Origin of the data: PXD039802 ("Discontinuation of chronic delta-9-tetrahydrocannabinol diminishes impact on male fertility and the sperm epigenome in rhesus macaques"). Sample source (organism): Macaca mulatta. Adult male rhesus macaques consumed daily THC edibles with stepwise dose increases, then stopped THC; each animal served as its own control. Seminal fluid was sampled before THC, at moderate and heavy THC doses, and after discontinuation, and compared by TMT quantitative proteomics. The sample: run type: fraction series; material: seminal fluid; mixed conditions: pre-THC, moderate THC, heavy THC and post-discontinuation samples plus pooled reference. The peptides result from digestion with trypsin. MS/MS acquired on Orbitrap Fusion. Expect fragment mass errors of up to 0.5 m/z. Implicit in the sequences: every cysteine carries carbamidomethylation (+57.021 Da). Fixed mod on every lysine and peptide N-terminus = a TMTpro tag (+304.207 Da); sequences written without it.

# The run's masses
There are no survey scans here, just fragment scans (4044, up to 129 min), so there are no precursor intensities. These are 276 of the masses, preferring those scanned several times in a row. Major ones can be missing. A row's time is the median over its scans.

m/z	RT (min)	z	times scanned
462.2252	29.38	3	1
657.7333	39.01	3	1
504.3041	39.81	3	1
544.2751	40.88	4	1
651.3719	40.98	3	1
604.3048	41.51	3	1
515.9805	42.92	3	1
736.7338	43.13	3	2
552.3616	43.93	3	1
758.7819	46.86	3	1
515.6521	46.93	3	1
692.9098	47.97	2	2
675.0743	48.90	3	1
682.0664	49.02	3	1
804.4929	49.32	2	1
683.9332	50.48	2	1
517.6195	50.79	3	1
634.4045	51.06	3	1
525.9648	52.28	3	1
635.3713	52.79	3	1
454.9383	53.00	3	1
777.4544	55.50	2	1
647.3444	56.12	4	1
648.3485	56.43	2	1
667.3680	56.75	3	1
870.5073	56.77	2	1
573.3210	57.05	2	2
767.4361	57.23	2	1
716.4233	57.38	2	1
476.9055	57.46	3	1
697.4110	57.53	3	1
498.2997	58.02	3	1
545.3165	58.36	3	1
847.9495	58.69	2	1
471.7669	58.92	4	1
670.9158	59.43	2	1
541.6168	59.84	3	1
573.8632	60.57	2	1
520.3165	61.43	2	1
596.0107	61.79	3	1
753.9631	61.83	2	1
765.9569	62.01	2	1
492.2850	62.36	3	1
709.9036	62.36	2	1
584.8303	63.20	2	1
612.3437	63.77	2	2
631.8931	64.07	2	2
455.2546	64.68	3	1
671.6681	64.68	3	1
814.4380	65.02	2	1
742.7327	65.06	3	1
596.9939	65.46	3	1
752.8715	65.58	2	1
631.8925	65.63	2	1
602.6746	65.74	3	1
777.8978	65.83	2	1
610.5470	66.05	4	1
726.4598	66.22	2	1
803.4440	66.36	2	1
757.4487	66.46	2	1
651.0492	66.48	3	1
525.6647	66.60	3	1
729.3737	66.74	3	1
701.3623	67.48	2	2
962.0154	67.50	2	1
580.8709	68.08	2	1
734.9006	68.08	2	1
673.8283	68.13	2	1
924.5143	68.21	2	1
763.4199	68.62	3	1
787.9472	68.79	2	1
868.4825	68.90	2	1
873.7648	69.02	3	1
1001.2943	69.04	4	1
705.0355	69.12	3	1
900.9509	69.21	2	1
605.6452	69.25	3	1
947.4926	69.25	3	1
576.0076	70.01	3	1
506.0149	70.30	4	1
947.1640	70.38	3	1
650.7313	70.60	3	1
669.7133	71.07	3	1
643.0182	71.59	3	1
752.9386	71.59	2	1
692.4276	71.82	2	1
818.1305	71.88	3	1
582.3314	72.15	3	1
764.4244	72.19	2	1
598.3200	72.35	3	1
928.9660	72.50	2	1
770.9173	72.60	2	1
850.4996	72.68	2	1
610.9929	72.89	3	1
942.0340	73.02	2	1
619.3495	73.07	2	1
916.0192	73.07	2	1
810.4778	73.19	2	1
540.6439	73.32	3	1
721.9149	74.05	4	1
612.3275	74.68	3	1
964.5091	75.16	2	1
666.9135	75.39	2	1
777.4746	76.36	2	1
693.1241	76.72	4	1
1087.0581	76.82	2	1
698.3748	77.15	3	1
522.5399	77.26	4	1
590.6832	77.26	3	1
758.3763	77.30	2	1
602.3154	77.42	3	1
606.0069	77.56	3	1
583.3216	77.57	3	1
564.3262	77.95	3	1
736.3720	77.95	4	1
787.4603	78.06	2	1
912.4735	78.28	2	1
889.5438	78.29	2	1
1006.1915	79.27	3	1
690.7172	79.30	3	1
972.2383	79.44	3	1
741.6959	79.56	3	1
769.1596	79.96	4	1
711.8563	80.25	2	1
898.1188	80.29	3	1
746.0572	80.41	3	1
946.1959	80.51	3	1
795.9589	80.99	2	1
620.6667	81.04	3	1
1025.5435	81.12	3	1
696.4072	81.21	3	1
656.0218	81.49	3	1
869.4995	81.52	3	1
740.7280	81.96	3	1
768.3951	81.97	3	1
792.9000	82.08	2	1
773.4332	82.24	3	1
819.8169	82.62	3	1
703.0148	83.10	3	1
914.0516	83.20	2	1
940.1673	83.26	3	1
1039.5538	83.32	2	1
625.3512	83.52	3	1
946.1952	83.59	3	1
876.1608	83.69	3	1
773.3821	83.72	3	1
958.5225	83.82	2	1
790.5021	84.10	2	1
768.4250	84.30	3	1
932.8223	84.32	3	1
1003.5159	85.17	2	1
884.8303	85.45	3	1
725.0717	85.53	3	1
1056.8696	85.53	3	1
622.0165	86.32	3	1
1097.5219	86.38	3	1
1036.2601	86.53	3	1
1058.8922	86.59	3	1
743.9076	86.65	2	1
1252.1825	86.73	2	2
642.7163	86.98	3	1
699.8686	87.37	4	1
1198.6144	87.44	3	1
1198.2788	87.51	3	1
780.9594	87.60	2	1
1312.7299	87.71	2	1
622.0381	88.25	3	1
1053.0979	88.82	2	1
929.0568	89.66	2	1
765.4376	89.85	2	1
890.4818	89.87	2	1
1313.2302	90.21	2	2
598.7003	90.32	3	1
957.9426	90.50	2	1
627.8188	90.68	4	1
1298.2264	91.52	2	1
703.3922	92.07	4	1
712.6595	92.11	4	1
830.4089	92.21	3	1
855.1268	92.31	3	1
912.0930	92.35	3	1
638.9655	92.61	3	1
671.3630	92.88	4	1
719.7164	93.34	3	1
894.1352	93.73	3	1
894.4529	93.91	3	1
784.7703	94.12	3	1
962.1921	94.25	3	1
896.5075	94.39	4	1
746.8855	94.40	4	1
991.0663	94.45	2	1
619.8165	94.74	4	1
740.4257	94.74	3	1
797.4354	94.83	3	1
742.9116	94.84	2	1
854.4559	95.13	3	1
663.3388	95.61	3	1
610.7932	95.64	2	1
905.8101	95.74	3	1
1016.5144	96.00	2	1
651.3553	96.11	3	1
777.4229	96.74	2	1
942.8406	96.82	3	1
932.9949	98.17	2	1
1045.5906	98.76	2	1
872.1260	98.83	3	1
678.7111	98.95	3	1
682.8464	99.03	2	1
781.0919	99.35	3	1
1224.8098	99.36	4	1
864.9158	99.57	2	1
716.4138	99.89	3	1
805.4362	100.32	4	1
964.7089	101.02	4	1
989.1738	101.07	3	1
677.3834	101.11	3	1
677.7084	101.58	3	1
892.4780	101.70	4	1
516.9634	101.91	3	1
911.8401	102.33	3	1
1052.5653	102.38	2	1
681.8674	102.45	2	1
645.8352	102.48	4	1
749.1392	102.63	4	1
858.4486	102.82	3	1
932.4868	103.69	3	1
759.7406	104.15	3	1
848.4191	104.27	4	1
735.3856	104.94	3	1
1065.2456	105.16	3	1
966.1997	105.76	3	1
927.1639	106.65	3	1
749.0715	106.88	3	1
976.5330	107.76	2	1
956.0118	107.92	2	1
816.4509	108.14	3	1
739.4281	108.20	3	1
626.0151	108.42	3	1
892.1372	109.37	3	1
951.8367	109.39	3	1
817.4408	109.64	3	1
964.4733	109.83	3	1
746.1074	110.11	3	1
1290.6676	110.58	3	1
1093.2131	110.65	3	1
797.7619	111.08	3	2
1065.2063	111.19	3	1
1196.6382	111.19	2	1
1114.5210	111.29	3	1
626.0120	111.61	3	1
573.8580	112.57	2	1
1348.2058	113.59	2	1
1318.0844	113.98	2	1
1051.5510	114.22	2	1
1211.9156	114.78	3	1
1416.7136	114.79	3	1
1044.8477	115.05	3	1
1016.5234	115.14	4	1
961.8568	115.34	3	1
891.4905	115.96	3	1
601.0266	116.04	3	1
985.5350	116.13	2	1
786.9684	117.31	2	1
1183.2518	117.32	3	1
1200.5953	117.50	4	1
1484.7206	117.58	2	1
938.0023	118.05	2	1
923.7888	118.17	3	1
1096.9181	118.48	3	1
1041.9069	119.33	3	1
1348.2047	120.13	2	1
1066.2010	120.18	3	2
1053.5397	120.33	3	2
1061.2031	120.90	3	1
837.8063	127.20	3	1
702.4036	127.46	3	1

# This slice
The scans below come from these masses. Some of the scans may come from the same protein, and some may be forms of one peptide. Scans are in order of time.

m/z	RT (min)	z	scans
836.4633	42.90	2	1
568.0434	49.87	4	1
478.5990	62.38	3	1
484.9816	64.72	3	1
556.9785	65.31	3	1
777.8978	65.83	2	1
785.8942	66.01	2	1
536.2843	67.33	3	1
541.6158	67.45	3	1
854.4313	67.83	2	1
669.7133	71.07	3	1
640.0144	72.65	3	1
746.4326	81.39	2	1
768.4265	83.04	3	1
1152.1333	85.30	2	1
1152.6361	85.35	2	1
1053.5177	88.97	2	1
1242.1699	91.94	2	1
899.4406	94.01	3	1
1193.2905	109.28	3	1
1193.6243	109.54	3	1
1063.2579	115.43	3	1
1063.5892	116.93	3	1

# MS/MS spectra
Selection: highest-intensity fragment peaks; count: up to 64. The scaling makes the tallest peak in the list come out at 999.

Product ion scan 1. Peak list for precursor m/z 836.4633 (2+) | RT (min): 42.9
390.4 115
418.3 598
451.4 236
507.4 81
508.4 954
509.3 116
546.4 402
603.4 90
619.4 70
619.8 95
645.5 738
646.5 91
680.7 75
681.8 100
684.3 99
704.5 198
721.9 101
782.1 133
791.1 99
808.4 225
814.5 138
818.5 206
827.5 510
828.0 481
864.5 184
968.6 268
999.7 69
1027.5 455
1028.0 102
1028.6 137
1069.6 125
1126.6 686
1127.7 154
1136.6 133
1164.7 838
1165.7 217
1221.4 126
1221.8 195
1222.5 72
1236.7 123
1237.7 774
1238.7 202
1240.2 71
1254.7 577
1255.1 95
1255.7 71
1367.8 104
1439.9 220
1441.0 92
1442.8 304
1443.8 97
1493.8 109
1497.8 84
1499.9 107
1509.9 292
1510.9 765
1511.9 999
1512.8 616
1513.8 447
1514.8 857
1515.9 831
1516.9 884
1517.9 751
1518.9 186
Fragment ions:
y1 +K: 451.4
y2 +G: 508.4
y3 +H: 645.5
y4 +Y: 808.4
y5 +C: 968.6
y6 +T: 1069.6
y7 +G: 1126.6
y8 +Q: 1254.7
b1 +I: 418.3
b2 +Q: 546.4
b3 +G: 603.4
b4 +T: 704.5
b5 +C: 864.5
b6 +Y: 1027.5
b7 +H: 1164.7
b8 +G: 1221.8
y8-H2O: 1236.7
a1: 390.4
a6: 999.7
a7: 1136.6
precursor-H2O^2+: 827.5
y2 isotope: 509.3
y3 isotope: 646.5
y7 isotope: 1127.7
b7 isotope: 1165.7
ID: IQGTCYHGK
Reliability: near certain

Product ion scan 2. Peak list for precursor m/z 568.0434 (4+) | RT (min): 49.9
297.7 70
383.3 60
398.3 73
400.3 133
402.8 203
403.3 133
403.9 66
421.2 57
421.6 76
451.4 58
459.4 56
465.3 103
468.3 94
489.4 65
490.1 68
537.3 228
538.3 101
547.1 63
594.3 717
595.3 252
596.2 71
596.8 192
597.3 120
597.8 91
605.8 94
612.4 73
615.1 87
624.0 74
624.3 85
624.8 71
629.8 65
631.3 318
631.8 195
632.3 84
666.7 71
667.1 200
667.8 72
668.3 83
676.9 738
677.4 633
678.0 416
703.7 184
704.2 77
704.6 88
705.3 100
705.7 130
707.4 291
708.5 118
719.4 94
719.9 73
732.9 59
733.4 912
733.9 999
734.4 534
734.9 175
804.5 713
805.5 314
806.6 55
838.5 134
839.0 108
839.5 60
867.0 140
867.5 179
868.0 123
Fragment ions:
y3 +QPR: 400.3
y4 +H: 537.3
y5 +G: 594.3
y5^2+: 297.7
y6 +L: 707.4
y7 +P: 804.5
y7^2+: 402.8
y8^2+ +L: 459.4
b1 +C: 465.3
b5^2+: 468.3
b7^2+ +PC: 596.8
b8^2+ +C: 676.9
b9^2+ +L: 733.4
b11^2+ +PL: 838.5
b12^2+ +G: 867.0
y3-NH3: 383.3
y4 isotope: 538.3
y5 isotope: 595.3
y6 isotope: 708.5
y7 isotope: 805.5
ID: CLNSRPCCLPLGHQPR
Reliability: near certain

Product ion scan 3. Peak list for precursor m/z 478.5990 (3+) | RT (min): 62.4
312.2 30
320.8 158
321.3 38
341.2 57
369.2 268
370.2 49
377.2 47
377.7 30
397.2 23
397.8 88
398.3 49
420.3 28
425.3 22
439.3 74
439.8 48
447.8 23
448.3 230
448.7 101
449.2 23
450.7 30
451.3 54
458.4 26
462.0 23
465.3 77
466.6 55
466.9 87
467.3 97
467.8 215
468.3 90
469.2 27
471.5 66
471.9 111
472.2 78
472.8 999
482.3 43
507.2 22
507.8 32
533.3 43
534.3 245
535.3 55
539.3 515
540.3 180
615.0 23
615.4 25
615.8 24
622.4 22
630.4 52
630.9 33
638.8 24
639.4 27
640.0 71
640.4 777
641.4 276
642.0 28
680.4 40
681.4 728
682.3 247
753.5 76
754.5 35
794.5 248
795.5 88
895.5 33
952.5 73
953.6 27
Fragment ions:
y2 +HR: 312.2
y3 +G: 369.2
y4 +L: 482.3
y5 +G: 539.3
y6 +T: 640.4
y6^2+: 320.8
y7 +L: 753.5
y7^2+: 377.2
y8^2+ +F: 450.7
y9^2+ +N: 507.8
b1 +D: 420.3
b2 +N: 534.3
b3 +F: 681.4
b4 +L: 794.5
b4^2+: 397.8
b5 +T: 895.5
b5^2+: 448.3
b6 +G: 952.5
b9^2+ +LGH: 630.4
y4-NH3: 465.3
b6-H2O^2+: 467.8
precursor-H2O^3+: 472.8
y3 isotope: 370.2
b2 isotope: 535.3
y5 isotope: 540.3
y6 isotope: 641.4
b3 isotope: 682.3
y7 isotope: 754.5
b4 isotope: 795.5
b6 isotope: 953.6
ID: DNFLTGLGHR
Reliability: near certain

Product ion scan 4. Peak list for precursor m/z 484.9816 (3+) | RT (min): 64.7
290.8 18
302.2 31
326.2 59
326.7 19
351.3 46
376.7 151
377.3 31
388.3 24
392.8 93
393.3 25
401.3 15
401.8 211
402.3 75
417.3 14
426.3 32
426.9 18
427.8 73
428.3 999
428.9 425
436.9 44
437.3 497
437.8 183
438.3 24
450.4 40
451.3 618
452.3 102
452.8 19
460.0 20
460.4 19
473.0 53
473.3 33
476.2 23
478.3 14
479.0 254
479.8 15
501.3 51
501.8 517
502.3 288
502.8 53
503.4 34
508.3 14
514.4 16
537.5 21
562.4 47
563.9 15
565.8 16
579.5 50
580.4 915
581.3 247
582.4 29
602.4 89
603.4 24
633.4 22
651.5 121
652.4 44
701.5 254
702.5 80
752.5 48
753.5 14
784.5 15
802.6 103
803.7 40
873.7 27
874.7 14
Fragment ions:
y1 +K: 451.3
y2 +E: 580.4
y3 +A: 651.5
y3^2+: 326.2
y4 +T: 752.5
y4^2+: 376.7
y5^2+ +V: 426.3
b3 +VVV: 602.4
b4 +V: 701.5
b4^2+: 351.3
b5 +T: 802.6
b5^2+: 401.8
b6 +A: 873.7
b6^2+: 437.3
b7^2+ +E: 501.8
y2-H2O: 562.4
y3-H2O: 633.4
b5-H2O^2+: 392.8
b6-H2O^2+: 428.3
precursor-H2O^3+: 479.0
y1 isotope: 452.3
y2 isotope: 581.3
b3 isotope: 603.4
y3 isotope: 652.4
b4 isotope: 702.5
y4 isotope: 753.5
b5 isotope: 803.7
b6 isotope: 874.7
ID: VVVVTAEK
Reliability: near certain

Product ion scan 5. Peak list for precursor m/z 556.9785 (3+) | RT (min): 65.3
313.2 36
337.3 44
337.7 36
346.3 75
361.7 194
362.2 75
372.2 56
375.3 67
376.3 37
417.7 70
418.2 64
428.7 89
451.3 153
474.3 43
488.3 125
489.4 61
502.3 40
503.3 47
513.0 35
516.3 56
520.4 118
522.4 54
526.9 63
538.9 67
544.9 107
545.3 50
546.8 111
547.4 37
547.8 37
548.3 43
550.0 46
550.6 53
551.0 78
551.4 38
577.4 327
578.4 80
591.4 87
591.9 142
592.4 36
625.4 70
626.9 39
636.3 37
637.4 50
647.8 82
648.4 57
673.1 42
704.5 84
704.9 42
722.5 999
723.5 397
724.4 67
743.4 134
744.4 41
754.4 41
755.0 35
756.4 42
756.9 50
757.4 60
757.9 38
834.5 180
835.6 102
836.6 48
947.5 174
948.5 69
Fragment ions:
y3 +LSR: 375.3
y4 +L: 488.3
y5 +H: 625.4
y6 +P: 722.5
y6^2+: 361.7
y9^2+ +PCL: 546.8
b3 +AGS: 520.4
b4 +G: 577.4
b6 +PC: 834.5
b7 +L: 947.5
b9^2+ +PH: 591.4
b3-H2O: 502.3
b11^2+ or y6-H2O: 704.5
b4 isotope: 578.4
y6 isotope: 723.5
b7 isotope: 948.5
ID: AGSGPCLPHLLSR
Reliability: near certain

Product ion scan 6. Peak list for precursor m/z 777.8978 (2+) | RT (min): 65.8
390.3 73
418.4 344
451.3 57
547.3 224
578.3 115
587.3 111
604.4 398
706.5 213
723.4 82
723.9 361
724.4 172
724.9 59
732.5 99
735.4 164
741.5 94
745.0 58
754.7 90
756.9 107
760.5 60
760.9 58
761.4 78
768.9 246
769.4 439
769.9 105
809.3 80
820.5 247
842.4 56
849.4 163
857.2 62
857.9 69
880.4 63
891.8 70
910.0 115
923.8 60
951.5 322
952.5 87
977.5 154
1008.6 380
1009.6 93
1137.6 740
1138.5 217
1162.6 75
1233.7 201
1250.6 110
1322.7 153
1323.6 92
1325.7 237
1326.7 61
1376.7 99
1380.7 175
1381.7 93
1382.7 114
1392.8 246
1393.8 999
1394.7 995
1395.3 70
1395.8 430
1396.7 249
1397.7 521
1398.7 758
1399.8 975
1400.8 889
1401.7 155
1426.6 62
Fragment ions:
y5: 547.3
y6 +G: 604.4
y7 +M: 735.4
y8 +N: 849.4
y9 +Q: 977.5
y10 +C: 1137.6
b1 +L: 418.4
b2 +C: 578.3
b3 +Q: 706.5
b4 +N: 820.5
b5 +M: 951.5
b6 +G: 1008.6
b8 +PG: 1162.6
b9 +A: 1233.7
b10 +F: 1380.7
y6-NH3: 587.3
a1: 390.3
precursor-H2O^2+: 768.9
b5 isotope: 952.5
b6 isotope: 1009.6
y10 isotope: 1138.5
b10 isotope: 1381.7
ID: LCQNMGPGAFR
Reliability: near certain

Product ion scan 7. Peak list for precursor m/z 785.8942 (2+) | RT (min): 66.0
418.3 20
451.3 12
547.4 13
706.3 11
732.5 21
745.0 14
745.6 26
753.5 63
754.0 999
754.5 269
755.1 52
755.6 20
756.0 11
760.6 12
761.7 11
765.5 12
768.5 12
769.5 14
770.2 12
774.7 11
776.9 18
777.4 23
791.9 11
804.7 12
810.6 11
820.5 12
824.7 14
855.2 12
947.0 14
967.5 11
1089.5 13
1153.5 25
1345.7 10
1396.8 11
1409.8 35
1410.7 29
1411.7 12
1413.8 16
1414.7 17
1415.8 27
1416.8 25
Fragment ions:
y10: 1153.5
ID: LCQNM(+15.99)GPGAFR
Reliability: very likely

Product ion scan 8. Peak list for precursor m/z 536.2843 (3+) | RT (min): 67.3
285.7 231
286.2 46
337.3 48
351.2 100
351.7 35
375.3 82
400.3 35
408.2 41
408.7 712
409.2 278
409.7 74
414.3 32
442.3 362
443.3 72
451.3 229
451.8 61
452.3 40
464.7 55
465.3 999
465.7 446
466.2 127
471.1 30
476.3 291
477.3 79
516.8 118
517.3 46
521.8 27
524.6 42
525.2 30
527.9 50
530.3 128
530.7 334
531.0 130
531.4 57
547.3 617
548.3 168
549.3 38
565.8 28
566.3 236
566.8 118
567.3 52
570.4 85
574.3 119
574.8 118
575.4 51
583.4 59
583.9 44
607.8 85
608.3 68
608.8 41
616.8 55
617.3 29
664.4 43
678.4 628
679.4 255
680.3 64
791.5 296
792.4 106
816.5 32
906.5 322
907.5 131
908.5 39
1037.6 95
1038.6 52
Fragment ions:
y3 +LSR: 375.3
y4 +T: 476.3
y5 +A: 547.3
y6 +M: 678.4
y7 +L: 791.5
y8 +D: 906.5
y9 +M: 1037.6
y10^2+ +Q: 583.4
b1 +H: 442.3
b2 +Q: 570.4
b2^2+: 285.7
b3^2+ +M: 351.2
b4 +D: 816.5
b4^2+: 408.7
b5^2+ +L: 465.3
b6^2+ +M: 531.0
b7^2+ +A: 566.3
b8^2+ +T: 616.8
y10-H2O^2+: 574.3
b8-H2O^2+: 607.8
a1: 414.3
b1 isotope: 443.3
y4 isotope: 477.3
y5 isotope: 548.3
y6 isotope: 679.4
y7 isotope: 792.4
y8 isotope: 907.5
y9 isotope: 1038.6
ID: HQMDLMATLSR
Reliability: near certain

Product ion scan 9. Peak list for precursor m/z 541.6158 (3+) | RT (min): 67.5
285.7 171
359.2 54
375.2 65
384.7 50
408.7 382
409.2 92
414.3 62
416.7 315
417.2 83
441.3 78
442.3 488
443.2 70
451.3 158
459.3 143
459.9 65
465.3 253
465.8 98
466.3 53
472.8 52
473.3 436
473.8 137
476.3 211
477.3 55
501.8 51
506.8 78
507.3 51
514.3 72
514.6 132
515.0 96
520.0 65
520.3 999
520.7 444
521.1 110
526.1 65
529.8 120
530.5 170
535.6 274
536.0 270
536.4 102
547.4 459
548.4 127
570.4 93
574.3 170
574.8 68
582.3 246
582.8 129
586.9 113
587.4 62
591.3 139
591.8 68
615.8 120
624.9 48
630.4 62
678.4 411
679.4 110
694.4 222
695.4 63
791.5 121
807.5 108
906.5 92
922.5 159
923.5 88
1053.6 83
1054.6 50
Relative to scan 8, this peptide measures about 15.99 Da heavier. Shared peaks include scan 8's b2, b2^2+, y3, y4, y5, y6, y7 and y8. Shifted by that mass, divided by the ion's charge: that scan's b3^2+ to 359.2, b4^2+ to 416.7, b5^2+ to 473.3, b7^2+ to 574.3, b8^2+ to 624.9.
Fragment ions:
y3 +LSR: 375.2
y4 +T: 476.3
y5 +A: 547.4
y6 +M: 678.4
y7 +L: 791.5
y8 +D: 906.5
y9 +M(+15.99): 1053.6
y10^2+ +Q: 591.3
b1 +H: 442.3
b2 +Q: 570.4
b2^2+: 285.7
b3^2+ +M(+15.99): 359.2
b4^2+ +D: 416.7
b5^2+ +L: 473.3
b7^2+ +MA: 574.3
b8^2+ +T: 624.9
y4-NH3: 459.3
b6-H2O^2+: 529.8
b8-H2O^2+: 615.8
a1: 414.3
precursor-H2O^3+: 536.0
b1 isotope: 443.2
y4 isotope: 477.3
y5 isotope: 548.4
y6 isotope: 679.4
y9 isotope: 1054.6
ID: HQM(+15.99)DLMATLSR
Reliability: near certain

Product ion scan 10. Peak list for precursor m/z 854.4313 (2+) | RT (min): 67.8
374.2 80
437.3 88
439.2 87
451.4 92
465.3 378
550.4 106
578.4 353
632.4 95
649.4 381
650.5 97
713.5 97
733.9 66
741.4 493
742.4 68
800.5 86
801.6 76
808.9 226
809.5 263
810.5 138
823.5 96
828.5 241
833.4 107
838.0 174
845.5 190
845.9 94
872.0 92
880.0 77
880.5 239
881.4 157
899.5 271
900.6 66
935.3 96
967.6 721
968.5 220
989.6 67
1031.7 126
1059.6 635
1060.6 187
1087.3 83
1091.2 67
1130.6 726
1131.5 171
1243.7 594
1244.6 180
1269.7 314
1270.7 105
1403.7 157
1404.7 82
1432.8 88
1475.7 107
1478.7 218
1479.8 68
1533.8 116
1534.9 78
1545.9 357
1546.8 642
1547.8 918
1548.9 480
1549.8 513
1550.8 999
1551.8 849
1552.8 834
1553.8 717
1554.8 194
Fragment ions:
y3 +YTR: 439.2
y5 +PI: 649.4
y6 +C: 809.5
y7 +A: 880.5
y8 +S: 967.6
y9 +Y: 1130.6
y10 +L: 1243.7
b1 +C: 465.3
b2 +L: 578.4
b3 +Y: 741.4
b4 +S: 828.5
b5 +A: 899.5
b6 +C: 1059.6
b8 +PI: 1269.7
b9 +Y: 1432.8
b10 +T: 1533.8
y5-NH3: 632.4
a1: 437.3
a2: 550.4
a3: 713.5
a4: 800.5
precursor-H2O^2+: 845.5
y5 isotope: 650.5
b3 isotope: 742.4
y7 isotope: 881.4
b5 isotope: 900.6
y8 isotope: 968.5
b6 isotope: 1060.6
y9 isotope: 1131.5
y10 isotope: 1244.6
b8 isotope: 1270.7
b10 isotope: 1534.9
ID: CLYSACPIYTR
Reliability: near certain

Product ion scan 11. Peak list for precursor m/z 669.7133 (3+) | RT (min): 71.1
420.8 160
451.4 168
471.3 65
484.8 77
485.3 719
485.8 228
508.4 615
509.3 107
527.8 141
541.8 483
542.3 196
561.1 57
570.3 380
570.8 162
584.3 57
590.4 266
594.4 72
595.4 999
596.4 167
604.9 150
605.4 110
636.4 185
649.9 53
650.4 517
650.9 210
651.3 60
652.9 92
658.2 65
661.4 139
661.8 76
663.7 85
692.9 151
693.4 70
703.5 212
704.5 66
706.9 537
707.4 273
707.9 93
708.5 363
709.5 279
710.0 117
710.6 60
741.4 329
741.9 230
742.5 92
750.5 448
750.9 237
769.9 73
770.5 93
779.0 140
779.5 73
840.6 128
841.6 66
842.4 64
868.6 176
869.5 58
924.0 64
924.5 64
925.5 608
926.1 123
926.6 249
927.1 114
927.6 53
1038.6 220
Fragment ions:
y1 +K: 451.4
y2 +G: 508.4
y3 +S: 595.4
y4 +L: 708.5
y5 +C: 868.6
y6 +G: 925.5
y7 +I: 1038.6
y8^2+ +E: 584.3
y9^2+ +H: 652.9
b3 +VGE: 590.4
b4 +I: 703.5
b5 +H: 840.6
b5^2+: 420.8
b6^2+ +E: 485.3
b7^2+ +I: 541.8
b8^2+ +G: 570.3
b9^2+ +C: 650.4
b10^2+ +L: 706.9
b11^2+ +S: 750.5
b12^2+ +G: 779.0
b11-H2O^2+: 741.4
b12-H2O^2+: 769.9
precursor-H2O^3+: 663.7
y2 isotope: 509.3
y3 isotope: 596.4
b4 isotope: 704.5
b5 isotope: 841.6
y5 isotope: 869.5
ID: VGEIHEIGCLSGK
Reliability: near certain

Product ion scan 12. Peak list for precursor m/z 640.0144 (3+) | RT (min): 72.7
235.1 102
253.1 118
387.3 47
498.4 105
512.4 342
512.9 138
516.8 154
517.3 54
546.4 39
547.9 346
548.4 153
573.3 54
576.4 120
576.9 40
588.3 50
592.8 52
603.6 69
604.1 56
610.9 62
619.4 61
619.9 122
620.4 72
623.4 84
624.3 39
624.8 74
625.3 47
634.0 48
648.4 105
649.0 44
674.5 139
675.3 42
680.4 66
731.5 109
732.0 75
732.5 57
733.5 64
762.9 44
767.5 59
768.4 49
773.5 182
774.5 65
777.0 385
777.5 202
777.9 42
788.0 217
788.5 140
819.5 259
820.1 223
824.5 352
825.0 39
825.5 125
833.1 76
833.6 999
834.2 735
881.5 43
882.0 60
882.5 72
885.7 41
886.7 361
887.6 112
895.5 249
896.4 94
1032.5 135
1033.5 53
Fragment ions:
y2 +PH: 253.1
y5 +PCL: 623.4
y6 +G: 680.4
y7 +S: 767.5
y8 +G: 824.5
y9 +A: 895.5
y10 +H: 1032.5
y10^2+: 516.8
y11^2+ +L: 573.3
b2 +LQ: 546.4
b3 +Q: 674.5
b4 +V: 773.5
b5 +L: 886.7
b6^2+ +H: 512.4
b7^2+ +A: 547.9
b8^2+ +G: 576.4
b9^2+ +S: 619.9
b10^2+ +G: 648.4
b12^2+ +PC: 777.0
b13^2+ +L: 833.6
b14^2+ +P: 882.0
y2-H2O: 235.1
y5 isotope: 624.3
b3 isotope: 675.3
b4 isotope: 774.5
b5 isotope: 887.6
y9 isotope: 896.4
y10 isotope: 1033.5
ID: LQQVLHAGSGPCLPH
Reliability: near certain

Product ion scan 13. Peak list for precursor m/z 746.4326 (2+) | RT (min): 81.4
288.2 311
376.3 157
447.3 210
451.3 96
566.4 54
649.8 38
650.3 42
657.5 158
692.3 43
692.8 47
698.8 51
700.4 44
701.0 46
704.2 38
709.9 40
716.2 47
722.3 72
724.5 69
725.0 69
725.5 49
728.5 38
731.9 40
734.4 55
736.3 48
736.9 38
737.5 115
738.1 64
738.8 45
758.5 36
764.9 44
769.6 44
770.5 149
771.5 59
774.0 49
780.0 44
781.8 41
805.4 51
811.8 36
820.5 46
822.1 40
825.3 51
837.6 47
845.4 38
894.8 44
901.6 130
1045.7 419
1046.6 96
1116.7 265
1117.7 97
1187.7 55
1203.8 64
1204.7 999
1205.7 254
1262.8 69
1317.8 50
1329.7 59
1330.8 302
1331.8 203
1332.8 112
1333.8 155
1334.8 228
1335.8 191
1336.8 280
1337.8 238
Fragment ions:
y2 +LR: 288.2
y6: 722.3
y9 +PLL: 1045.7
y10 +A: 1116.7
b1 +A: 376.3
b2 +A: 447.3
b4 +PL: 657.5
b5 +L: 770.5
b6 +M: 901.6
b9 +STD: 1204.7
b10 +L: 1317.8
precursor-H2O^2+: 737.5
b5 isotope: 771.5
y9 isotope: 1046.6
y10 isotope: 1117.7
b9 isotope: 1205.7
ID: AAPLLMSTDLR
Reliability: near certain

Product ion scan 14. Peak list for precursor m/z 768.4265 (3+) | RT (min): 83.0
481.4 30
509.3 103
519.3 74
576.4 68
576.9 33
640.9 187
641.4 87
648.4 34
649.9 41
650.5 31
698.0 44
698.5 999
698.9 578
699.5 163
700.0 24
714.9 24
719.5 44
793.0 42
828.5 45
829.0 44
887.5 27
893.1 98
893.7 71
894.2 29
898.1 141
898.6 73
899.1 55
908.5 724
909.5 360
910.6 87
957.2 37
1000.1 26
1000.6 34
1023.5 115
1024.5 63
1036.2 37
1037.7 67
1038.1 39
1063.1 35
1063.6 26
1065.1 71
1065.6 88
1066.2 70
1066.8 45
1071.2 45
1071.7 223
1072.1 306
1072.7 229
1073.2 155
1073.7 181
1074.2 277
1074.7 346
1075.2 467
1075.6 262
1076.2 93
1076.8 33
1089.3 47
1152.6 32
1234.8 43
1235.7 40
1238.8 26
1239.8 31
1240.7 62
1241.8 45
Fragment ions:
y4: 519.3
y5 +E: 648.4
y7 +FL: 908.5
y8 +D: 1023.5
y9 +E: 1152.6
y10^2+ +K: 793.0
y12^2+ +PI: 898.1
b2 +GF: 509.3
b4 +PI: 719.5
b6^2+ +KE: 640.9
b7^2+ +D: 698.5
b9^2+ +FL: 828.5
b10^2+ +E: 893.1
b11^2+ +Q: 957.2
b12^2+ +S: 1000.6
b13^2+ +E: 1065.1
a2: 481.4
y7 isotope: 909.5
y8 isotope: 1024.5
ID: GFPIKEDFLEQSER
Reliability: near certain

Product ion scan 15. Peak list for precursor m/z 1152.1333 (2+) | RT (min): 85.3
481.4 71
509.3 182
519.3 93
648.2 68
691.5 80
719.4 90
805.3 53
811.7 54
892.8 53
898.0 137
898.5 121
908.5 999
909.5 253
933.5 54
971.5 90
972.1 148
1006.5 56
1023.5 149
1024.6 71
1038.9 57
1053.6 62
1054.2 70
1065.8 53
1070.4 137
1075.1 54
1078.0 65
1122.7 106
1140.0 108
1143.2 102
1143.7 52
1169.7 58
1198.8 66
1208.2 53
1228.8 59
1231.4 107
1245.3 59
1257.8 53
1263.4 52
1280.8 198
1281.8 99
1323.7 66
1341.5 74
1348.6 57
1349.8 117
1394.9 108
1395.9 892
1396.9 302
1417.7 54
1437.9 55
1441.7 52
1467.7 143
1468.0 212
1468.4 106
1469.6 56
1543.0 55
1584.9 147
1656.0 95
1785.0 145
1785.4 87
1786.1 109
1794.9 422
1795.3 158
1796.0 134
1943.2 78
Same neutral mass as scan 14, at another charge, but 2 min later. The peaks in common include scan 14's b2, b4, y4, y5, y7, y8 and y12^2+.
Fragment ions:
y4: 519.3
y5 +E: 648.2
y7 +FL: 908.5
y8 +D: 1023.5
y10 +KE: 1584.9
y12 +PI: 1794.9
y12^2+: 898.0
y13^2+ +F: 971.5
b2 +GF: 509.3
b4 +PI: 719.4
b6 +KE: 1280.8
b7 +D: 1395.9
b8 +F: 1543.0
b9 +L: 1656.0
b10 +E: 1785.0
y8-NH3: 1006.5
a2: 481.4
a4: 691.5
precursor-H2O^2+: 1143.2
y7 isotope: 909.5
y8 isotope: 1024.6
b6 isotope: 1281.8
b7 isotope: 1396.9
ID: GFPIKEDFLEQSER
Reliability: near certain

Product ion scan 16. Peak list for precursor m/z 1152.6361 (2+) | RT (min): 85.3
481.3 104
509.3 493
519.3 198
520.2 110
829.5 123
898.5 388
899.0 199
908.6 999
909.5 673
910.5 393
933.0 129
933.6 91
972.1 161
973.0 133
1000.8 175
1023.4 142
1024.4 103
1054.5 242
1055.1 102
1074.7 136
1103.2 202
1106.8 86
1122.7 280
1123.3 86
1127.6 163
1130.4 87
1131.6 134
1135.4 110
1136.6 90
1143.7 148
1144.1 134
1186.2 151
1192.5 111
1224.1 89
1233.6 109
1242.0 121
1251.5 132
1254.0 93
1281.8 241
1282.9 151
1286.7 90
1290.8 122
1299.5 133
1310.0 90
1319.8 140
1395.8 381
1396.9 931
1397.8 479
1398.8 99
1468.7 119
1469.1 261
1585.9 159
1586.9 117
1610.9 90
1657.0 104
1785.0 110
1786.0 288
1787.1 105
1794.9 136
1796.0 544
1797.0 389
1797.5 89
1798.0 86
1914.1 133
Fragment ions:
y4: 519.3
y7 +FLE: 908.6
y8 +D: 1023.4
y12: 1794.9
b2 +GF: 509.3
b7: 1395.8
b10 +FLE: 1785.0
a2: 481.3
y7 isotope: 909.5
y8 isotope: 1024.4
ID: GFPIKEDFLEQSER as its M+1 isotope
Reliability: toss-up
Also possible: GFPIKEDFLEQ(+0.98)SER - long shot

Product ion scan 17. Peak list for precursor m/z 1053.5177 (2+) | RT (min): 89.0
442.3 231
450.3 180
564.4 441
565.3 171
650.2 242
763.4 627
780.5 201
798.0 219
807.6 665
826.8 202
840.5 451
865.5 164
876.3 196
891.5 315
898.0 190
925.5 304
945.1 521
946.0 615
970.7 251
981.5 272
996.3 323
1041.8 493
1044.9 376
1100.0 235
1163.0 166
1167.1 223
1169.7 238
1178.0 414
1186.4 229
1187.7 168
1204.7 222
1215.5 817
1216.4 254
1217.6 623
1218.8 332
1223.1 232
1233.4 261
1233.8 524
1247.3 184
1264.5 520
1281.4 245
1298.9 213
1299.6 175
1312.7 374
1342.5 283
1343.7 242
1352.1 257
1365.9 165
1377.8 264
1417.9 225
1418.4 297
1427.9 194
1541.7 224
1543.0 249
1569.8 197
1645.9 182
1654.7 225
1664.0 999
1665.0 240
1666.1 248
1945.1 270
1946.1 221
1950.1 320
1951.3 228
Fragment ions: none made
ID: unassigned

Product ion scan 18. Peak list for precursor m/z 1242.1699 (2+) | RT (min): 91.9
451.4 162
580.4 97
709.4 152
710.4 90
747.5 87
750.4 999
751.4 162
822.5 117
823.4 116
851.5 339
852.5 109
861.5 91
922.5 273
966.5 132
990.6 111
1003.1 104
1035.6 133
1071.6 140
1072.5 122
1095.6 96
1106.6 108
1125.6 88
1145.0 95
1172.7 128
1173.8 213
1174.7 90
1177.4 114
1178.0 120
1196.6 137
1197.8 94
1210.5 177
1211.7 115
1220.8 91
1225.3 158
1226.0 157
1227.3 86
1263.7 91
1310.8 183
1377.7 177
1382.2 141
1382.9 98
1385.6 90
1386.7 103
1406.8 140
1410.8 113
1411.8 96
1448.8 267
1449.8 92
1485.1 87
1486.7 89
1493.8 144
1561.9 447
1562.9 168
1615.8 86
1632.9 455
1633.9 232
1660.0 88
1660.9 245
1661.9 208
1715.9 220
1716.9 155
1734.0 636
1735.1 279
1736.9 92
Fragment ions:
y1 +K: 451.4
y4 +PSD: 750.4
y5 +T: 851.5
y6 +A: 922.5
y7 +L: 1035.6
y8 +A: 1106.6
y9 +N: 1220.8
y10 +W: 1406.8
y11 +S: 1493.8
y13 +NE: 1736.9
b4: 747.5
b5 +N: 861.5
b6 +E: 990.6
b8 +SW: 1263.7
b9 +N: 1377.7
b10 +A: 1448.8
b11 +L: 1561.9
b12 +A: 1632.9
b13 +T: 1734.0
b12-NH3: 1615.8
b13-H2O: 1715.9
y4 isotope: 751.4
y5 isotope: 852.5
b10 isotope: 1449.8
b11 isotope: 1562.9
b12 isotope: 1633.9
b13 isotope: 1735.1
ID: IETVNESWNALATPSDK
Reliability: near certain

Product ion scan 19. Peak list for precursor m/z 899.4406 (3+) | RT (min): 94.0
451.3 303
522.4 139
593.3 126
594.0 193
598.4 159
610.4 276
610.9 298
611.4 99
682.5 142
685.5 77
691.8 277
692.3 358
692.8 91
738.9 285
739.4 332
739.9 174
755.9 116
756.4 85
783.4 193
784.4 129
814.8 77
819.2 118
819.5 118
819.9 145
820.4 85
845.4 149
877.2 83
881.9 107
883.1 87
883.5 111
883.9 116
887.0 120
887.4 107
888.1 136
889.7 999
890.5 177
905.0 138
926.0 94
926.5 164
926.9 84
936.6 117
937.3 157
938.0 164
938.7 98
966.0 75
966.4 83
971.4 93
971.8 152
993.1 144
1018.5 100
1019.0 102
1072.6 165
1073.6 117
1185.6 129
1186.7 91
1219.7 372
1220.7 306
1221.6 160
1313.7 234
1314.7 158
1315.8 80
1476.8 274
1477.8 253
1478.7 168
Fragment ions:
y1 +K: 451.3
y2 +F: 598.4
y3 +S: 685.5
y4 +C: 845.4
y7 +PNY: 1219.7
y7^2+: 610.4
y8^2+ +Y: 692.3
y9^2+ +Q: 755.9
b6: 1072.6
b7 +I: 1185.6
b8 +Q: 1313.7
b9 +Y: 1476.8
b9^2+: 738.9
b12^2+ +PNY: 926.0
b6 isotope: 1073.6
b7 isotope: 1186.7
y7 isotope: 1220.7
b8 isotope: 1314.7
b9 isotope: 1477.8
ID: ICDTDYIQYPNYCSFK as its M+1 isotope
Reliability: very likely

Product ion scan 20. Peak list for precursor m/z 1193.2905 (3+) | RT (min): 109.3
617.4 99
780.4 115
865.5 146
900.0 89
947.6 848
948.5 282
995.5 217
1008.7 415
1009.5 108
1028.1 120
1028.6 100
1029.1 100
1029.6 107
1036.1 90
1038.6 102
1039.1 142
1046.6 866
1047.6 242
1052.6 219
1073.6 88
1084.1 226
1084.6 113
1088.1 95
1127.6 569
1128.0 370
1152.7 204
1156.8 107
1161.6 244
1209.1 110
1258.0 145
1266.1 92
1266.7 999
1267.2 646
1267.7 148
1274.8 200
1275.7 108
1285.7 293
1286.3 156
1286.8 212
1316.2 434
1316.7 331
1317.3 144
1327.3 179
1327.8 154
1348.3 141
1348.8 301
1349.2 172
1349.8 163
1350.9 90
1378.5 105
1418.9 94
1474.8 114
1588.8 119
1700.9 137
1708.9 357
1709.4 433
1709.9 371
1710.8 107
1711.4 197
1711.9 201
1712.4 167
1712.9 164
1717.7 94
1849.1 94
Fragment ions:
y8: 947.6
y9 +V: 1046.6
y10 +D: 1161.6
y11 +L: 1274.8
y13 +AE: 1474.8
y14 +N: 1588.8
y16 +ME: 1849.1
y19^2+ +CEK: 1285.7
b3 +AQL: 617.4
b4 +Y: 780.4
b6 +ID: 1008.7
b11^2+: 995.5
b12^2+ +N: 1052.6
b13^2+ +A: 1088.1
b14^2+ +E: 1152.7
b15^2+ +L: 1209.1
b16^2+ +D: 1266.7
b17^2+ +V: 1316.2
y9-H2O: 1028.6
y9-NH3: 1029.6
y15-NH3: 1700.9
b9-H2O: 1711.9
b9^2+ or a5: 865.5
y8 isotope: 948.5
b6 isotope: 1009.5
y9 isotope: 1047.6
y11 isotope: 1275.7
ID: AQLYIDCEKMENAELDVPIQSVFTR
Reliability: near certain

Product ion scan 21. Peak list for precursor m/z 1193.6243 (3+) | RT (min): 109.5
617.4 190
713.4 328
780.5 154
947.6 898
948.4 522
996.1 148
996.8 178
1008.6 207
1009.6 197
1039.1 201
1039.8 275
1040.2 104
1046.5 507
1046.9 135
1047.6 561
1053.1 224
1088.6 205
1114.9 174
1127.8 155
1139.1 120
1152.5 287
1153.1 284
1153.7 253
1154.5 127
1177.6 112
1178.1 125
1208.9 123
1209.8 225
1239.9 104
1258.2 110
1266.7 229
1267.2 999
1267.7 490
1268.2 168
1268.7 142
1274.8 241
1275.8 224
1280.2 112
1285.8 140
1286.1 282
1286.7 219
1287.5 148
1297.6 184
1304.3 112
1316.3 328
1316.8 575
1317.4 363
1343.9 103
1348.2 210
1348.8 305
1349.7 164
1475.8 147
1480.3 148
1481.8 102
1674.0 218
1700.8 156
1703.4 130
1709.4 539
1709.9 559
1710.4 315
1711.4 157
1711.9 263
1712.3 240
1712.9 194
Compared with scan 20, the neutral mass is about 1.00 Da heavier. Recurring here: scan 20's b3, b4, b6, b14^2+, y8, y9, y11 and y19^2+.
Fragment ions:
y8: 947.6
y9 +V: 1046.5
y11 +LD: 1274.8
y19^2+: 1286.1
y20^2+ +D: 1343.9
y22^2+ +YI: 1481.8
b3 +AQL: 617.4
b4 +Y: 780.5
b6 +ID: 1008.6
b8 +CE: 1297.6
b12^2+: 1053.1
b13^2+ +A: 1088.6
b14^2+ +E: 1153.1
b15^2+ +L: 1209.8
b16^2+ +D: 1267.2
b17^2+ +V: 1316.8
b24^2+: 1703.4
b9-H2O: 1711.9
b16-H2O^2+: 1258.2
y8 isotope: 948.4
y11 isotope: 1275.8
ID: AQLYIDCEKMEN(+0.98)AELDVPIQSVFTR
Reliability: likely

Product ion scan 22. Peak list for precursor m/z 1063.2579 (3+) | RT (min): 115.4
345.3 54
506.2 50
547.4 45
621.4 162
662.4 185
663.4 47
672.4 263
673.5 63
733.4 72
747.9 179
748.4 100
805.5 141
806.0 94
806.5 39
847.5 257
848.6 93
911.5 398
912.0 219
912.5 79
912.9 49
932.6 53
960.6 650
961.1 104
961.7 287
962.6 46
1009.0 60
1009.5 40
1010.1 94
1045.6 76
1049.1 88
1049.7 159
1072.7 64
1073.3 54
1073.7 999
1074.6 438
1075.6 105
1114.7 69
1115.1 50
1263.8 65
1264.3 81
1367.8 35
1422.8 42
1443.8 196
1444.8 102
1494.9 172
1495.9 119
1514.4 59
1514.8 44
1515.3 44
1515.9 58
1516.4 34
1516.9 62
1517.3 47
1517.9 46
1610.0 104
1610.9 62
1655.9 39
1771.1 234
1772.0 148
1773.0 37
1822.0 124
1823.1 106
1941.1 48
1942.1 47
Fragment ions:
y3 +AVR: 345.3
y6 +LVD: 672.4
y10: 1494.9
y10^2+: 747.9
y11 +D: 1610.0
y11^2+: 805.5
y13 +PD: 1822.0
y13^2+: 911.5
y14^2+ +V: 961.1
y15^2+ +P: 1009.5
y17^2+ +IP: 1114.7
y20^2+ +ANL: 1263.8
b2 +IE: 547.4
b3 +D: 662.4
b4 +A: 733.4
b5 +N: 847.5
b6 +L: 960.6
b7 +I: 1073.7
y16-H2O^2+: 1049.1
a6: 932.6
b3 isotope: 663.4
y6 isotope: 673.5
b5 isotope: 848.6
b7 isotope: 1074.6
y10 isotope: 1495.9
y11 isotope: 1610.9
y13 isotope: 1823.1
ID: IEDANLIPPVPDDKFQDLVDAVR
Reliability: near certain

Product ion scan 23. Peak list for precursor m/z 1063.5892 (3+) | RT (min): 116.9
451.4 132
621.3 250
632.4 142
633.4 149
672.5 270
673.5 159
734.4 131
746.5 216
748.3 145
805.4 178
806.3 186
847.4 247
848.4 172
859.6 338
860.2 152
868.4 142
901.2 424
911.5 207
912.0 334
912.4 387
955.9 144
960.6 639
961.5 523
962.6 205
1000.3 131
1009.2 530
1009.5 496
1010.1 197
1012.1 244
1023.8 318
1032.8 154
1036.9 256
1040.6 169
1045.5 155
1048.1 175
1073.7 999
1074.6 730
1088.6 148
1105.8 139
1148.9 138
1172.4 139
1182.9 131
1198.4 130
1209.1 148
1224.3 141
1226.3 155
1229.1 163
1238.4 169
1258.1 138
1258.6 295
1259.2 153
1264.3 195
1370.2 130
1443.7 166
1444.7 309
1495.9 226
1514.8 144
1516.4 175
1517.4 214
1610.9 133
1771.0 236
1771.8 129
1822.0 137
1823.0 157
Relative to scan 22, this peptide measures about 0.99 Da heavier. Recurring here: scan 22's b6, b7 and y6.
Fragment ions:
y6: 672.5
y10: 1495.9
y11 +D: 1610.9
y11^2+: 806.3
y13^2+ +PD: 912.4
y19^2+: 1229.1
y20^2+ +A: 1264.3
b6: 960.6
b7 +I: 1073.7
b17^2+: 1259.2
y9-H2O: 1045.5
b5 or b13^2+: 847.4
b7 isotope: 1074.6
ID: IEDANLIPPVPDDKFQ(+0.98)DLVDAVR
Reliability: toss-up
Also possible: IEDAN(+0.98)LIPPVPDDKFQDLVDAVR - long shot; IEDANLIPPVPDDKFQDLVDAVR as its M+1 isotope - long shot

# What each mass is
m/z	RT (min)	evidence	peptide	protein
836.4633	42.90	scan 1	IQGTCYHGK	DEFB1
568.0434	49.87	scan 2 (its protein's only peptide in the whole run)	CLNSRPCCLPLGHQPR	Beta-defensin (G7N0G6) (rests on one peptide)
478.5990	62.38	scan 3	DNFLTGLGHR	DEFB1
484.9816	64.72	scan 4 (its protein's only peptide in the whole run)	VVVVTAEK	CPPED1 (rests on one peptide)
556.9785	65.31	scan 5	AGSGPCLPHLLSR	SERPINF2
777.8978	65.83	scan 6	LCQNMGPGAFR	SERPINF2
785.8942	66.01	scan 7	LCQNM(+15.99)GPGAFR	SERPINF2
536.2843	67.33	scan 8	HQMDLMATLSR	SERPINF2
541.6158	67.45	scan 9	HQM(+15.99)DLMATLSR	SERPINF2
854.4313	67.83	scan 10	CLYSACPIYTR	DEFB1
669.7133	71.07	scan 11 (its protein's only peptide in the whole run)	VGEIHEIGCLSGK	Beta-defensin (A0A8J8XVF9) (rests on one peptide)
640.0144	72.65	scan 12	LQQVLHAGSGPCLPH	SERPINF2
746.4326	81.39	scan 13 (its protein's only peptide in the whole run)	AAPLLMSTDLR	Alpha-galactosidase (G7N431) (rests on one peptide)
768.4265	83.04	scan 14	GFPIKEDFLEQSER	SERPINF2
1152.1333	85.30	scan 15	GFPIKEDFLEQSER	SERPINF2
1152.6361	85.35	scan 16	GFPIKEDFLEQSER as its M+1 isotope (uncertain)	SERPINF2, if the peptide is right
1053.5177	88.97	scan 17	unknown	-
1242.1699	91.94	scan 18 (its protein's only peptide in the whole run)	IETVNESWNALATPSDK	Cytoplasmic aconitate hydratase (G7NFP3) (rests on one peptide)
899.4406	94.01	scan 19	ICDTDYIQYPNYCSFK as its M+1 isotope	Acrosin-binding protein (A0A8J8Y1G7)
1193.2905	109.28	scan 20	AQLYIDCEKMENAELDVPIQSVFTR	THBS1
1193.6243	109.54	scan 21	AQLYIDCEKMEN(+0.98)AELDVPIQSVFTR (uncertain)	THBS1, if the peptide is right
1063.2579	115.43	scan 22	IEDANLIPPVPDDKFQDLVDAVR	THBS1
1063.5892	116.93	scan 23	IEDANLIPPVPDDKFQ(+0.98)DLVDAVR (uncertain)	THBS1, if the peptide is right

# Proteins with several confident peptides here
- Scans 1, 3 and 10: 3 peptides of Beta-defensin 1 (DEFB1, O18794). These scans cover residues 22-31 and 44-63 of its 68 residues.
- Scans 5, 6, 7, 8, 9, 12, 14 and 15: 5 peptides of Serpin family F member 2 (SERPINF2, F7BTD3). These scans cover residues 235-264, 274-287 and 446-456 of its 594 residues. Scan 16 may belong here too.
- Scans 20 and 22: 2 peptides of Thrombospondin-1 (THBS1, F6WIY2). These scans cover residues 61-83 and 165-189 of its 1170 residues. Scans 21 and 23 may belong here too.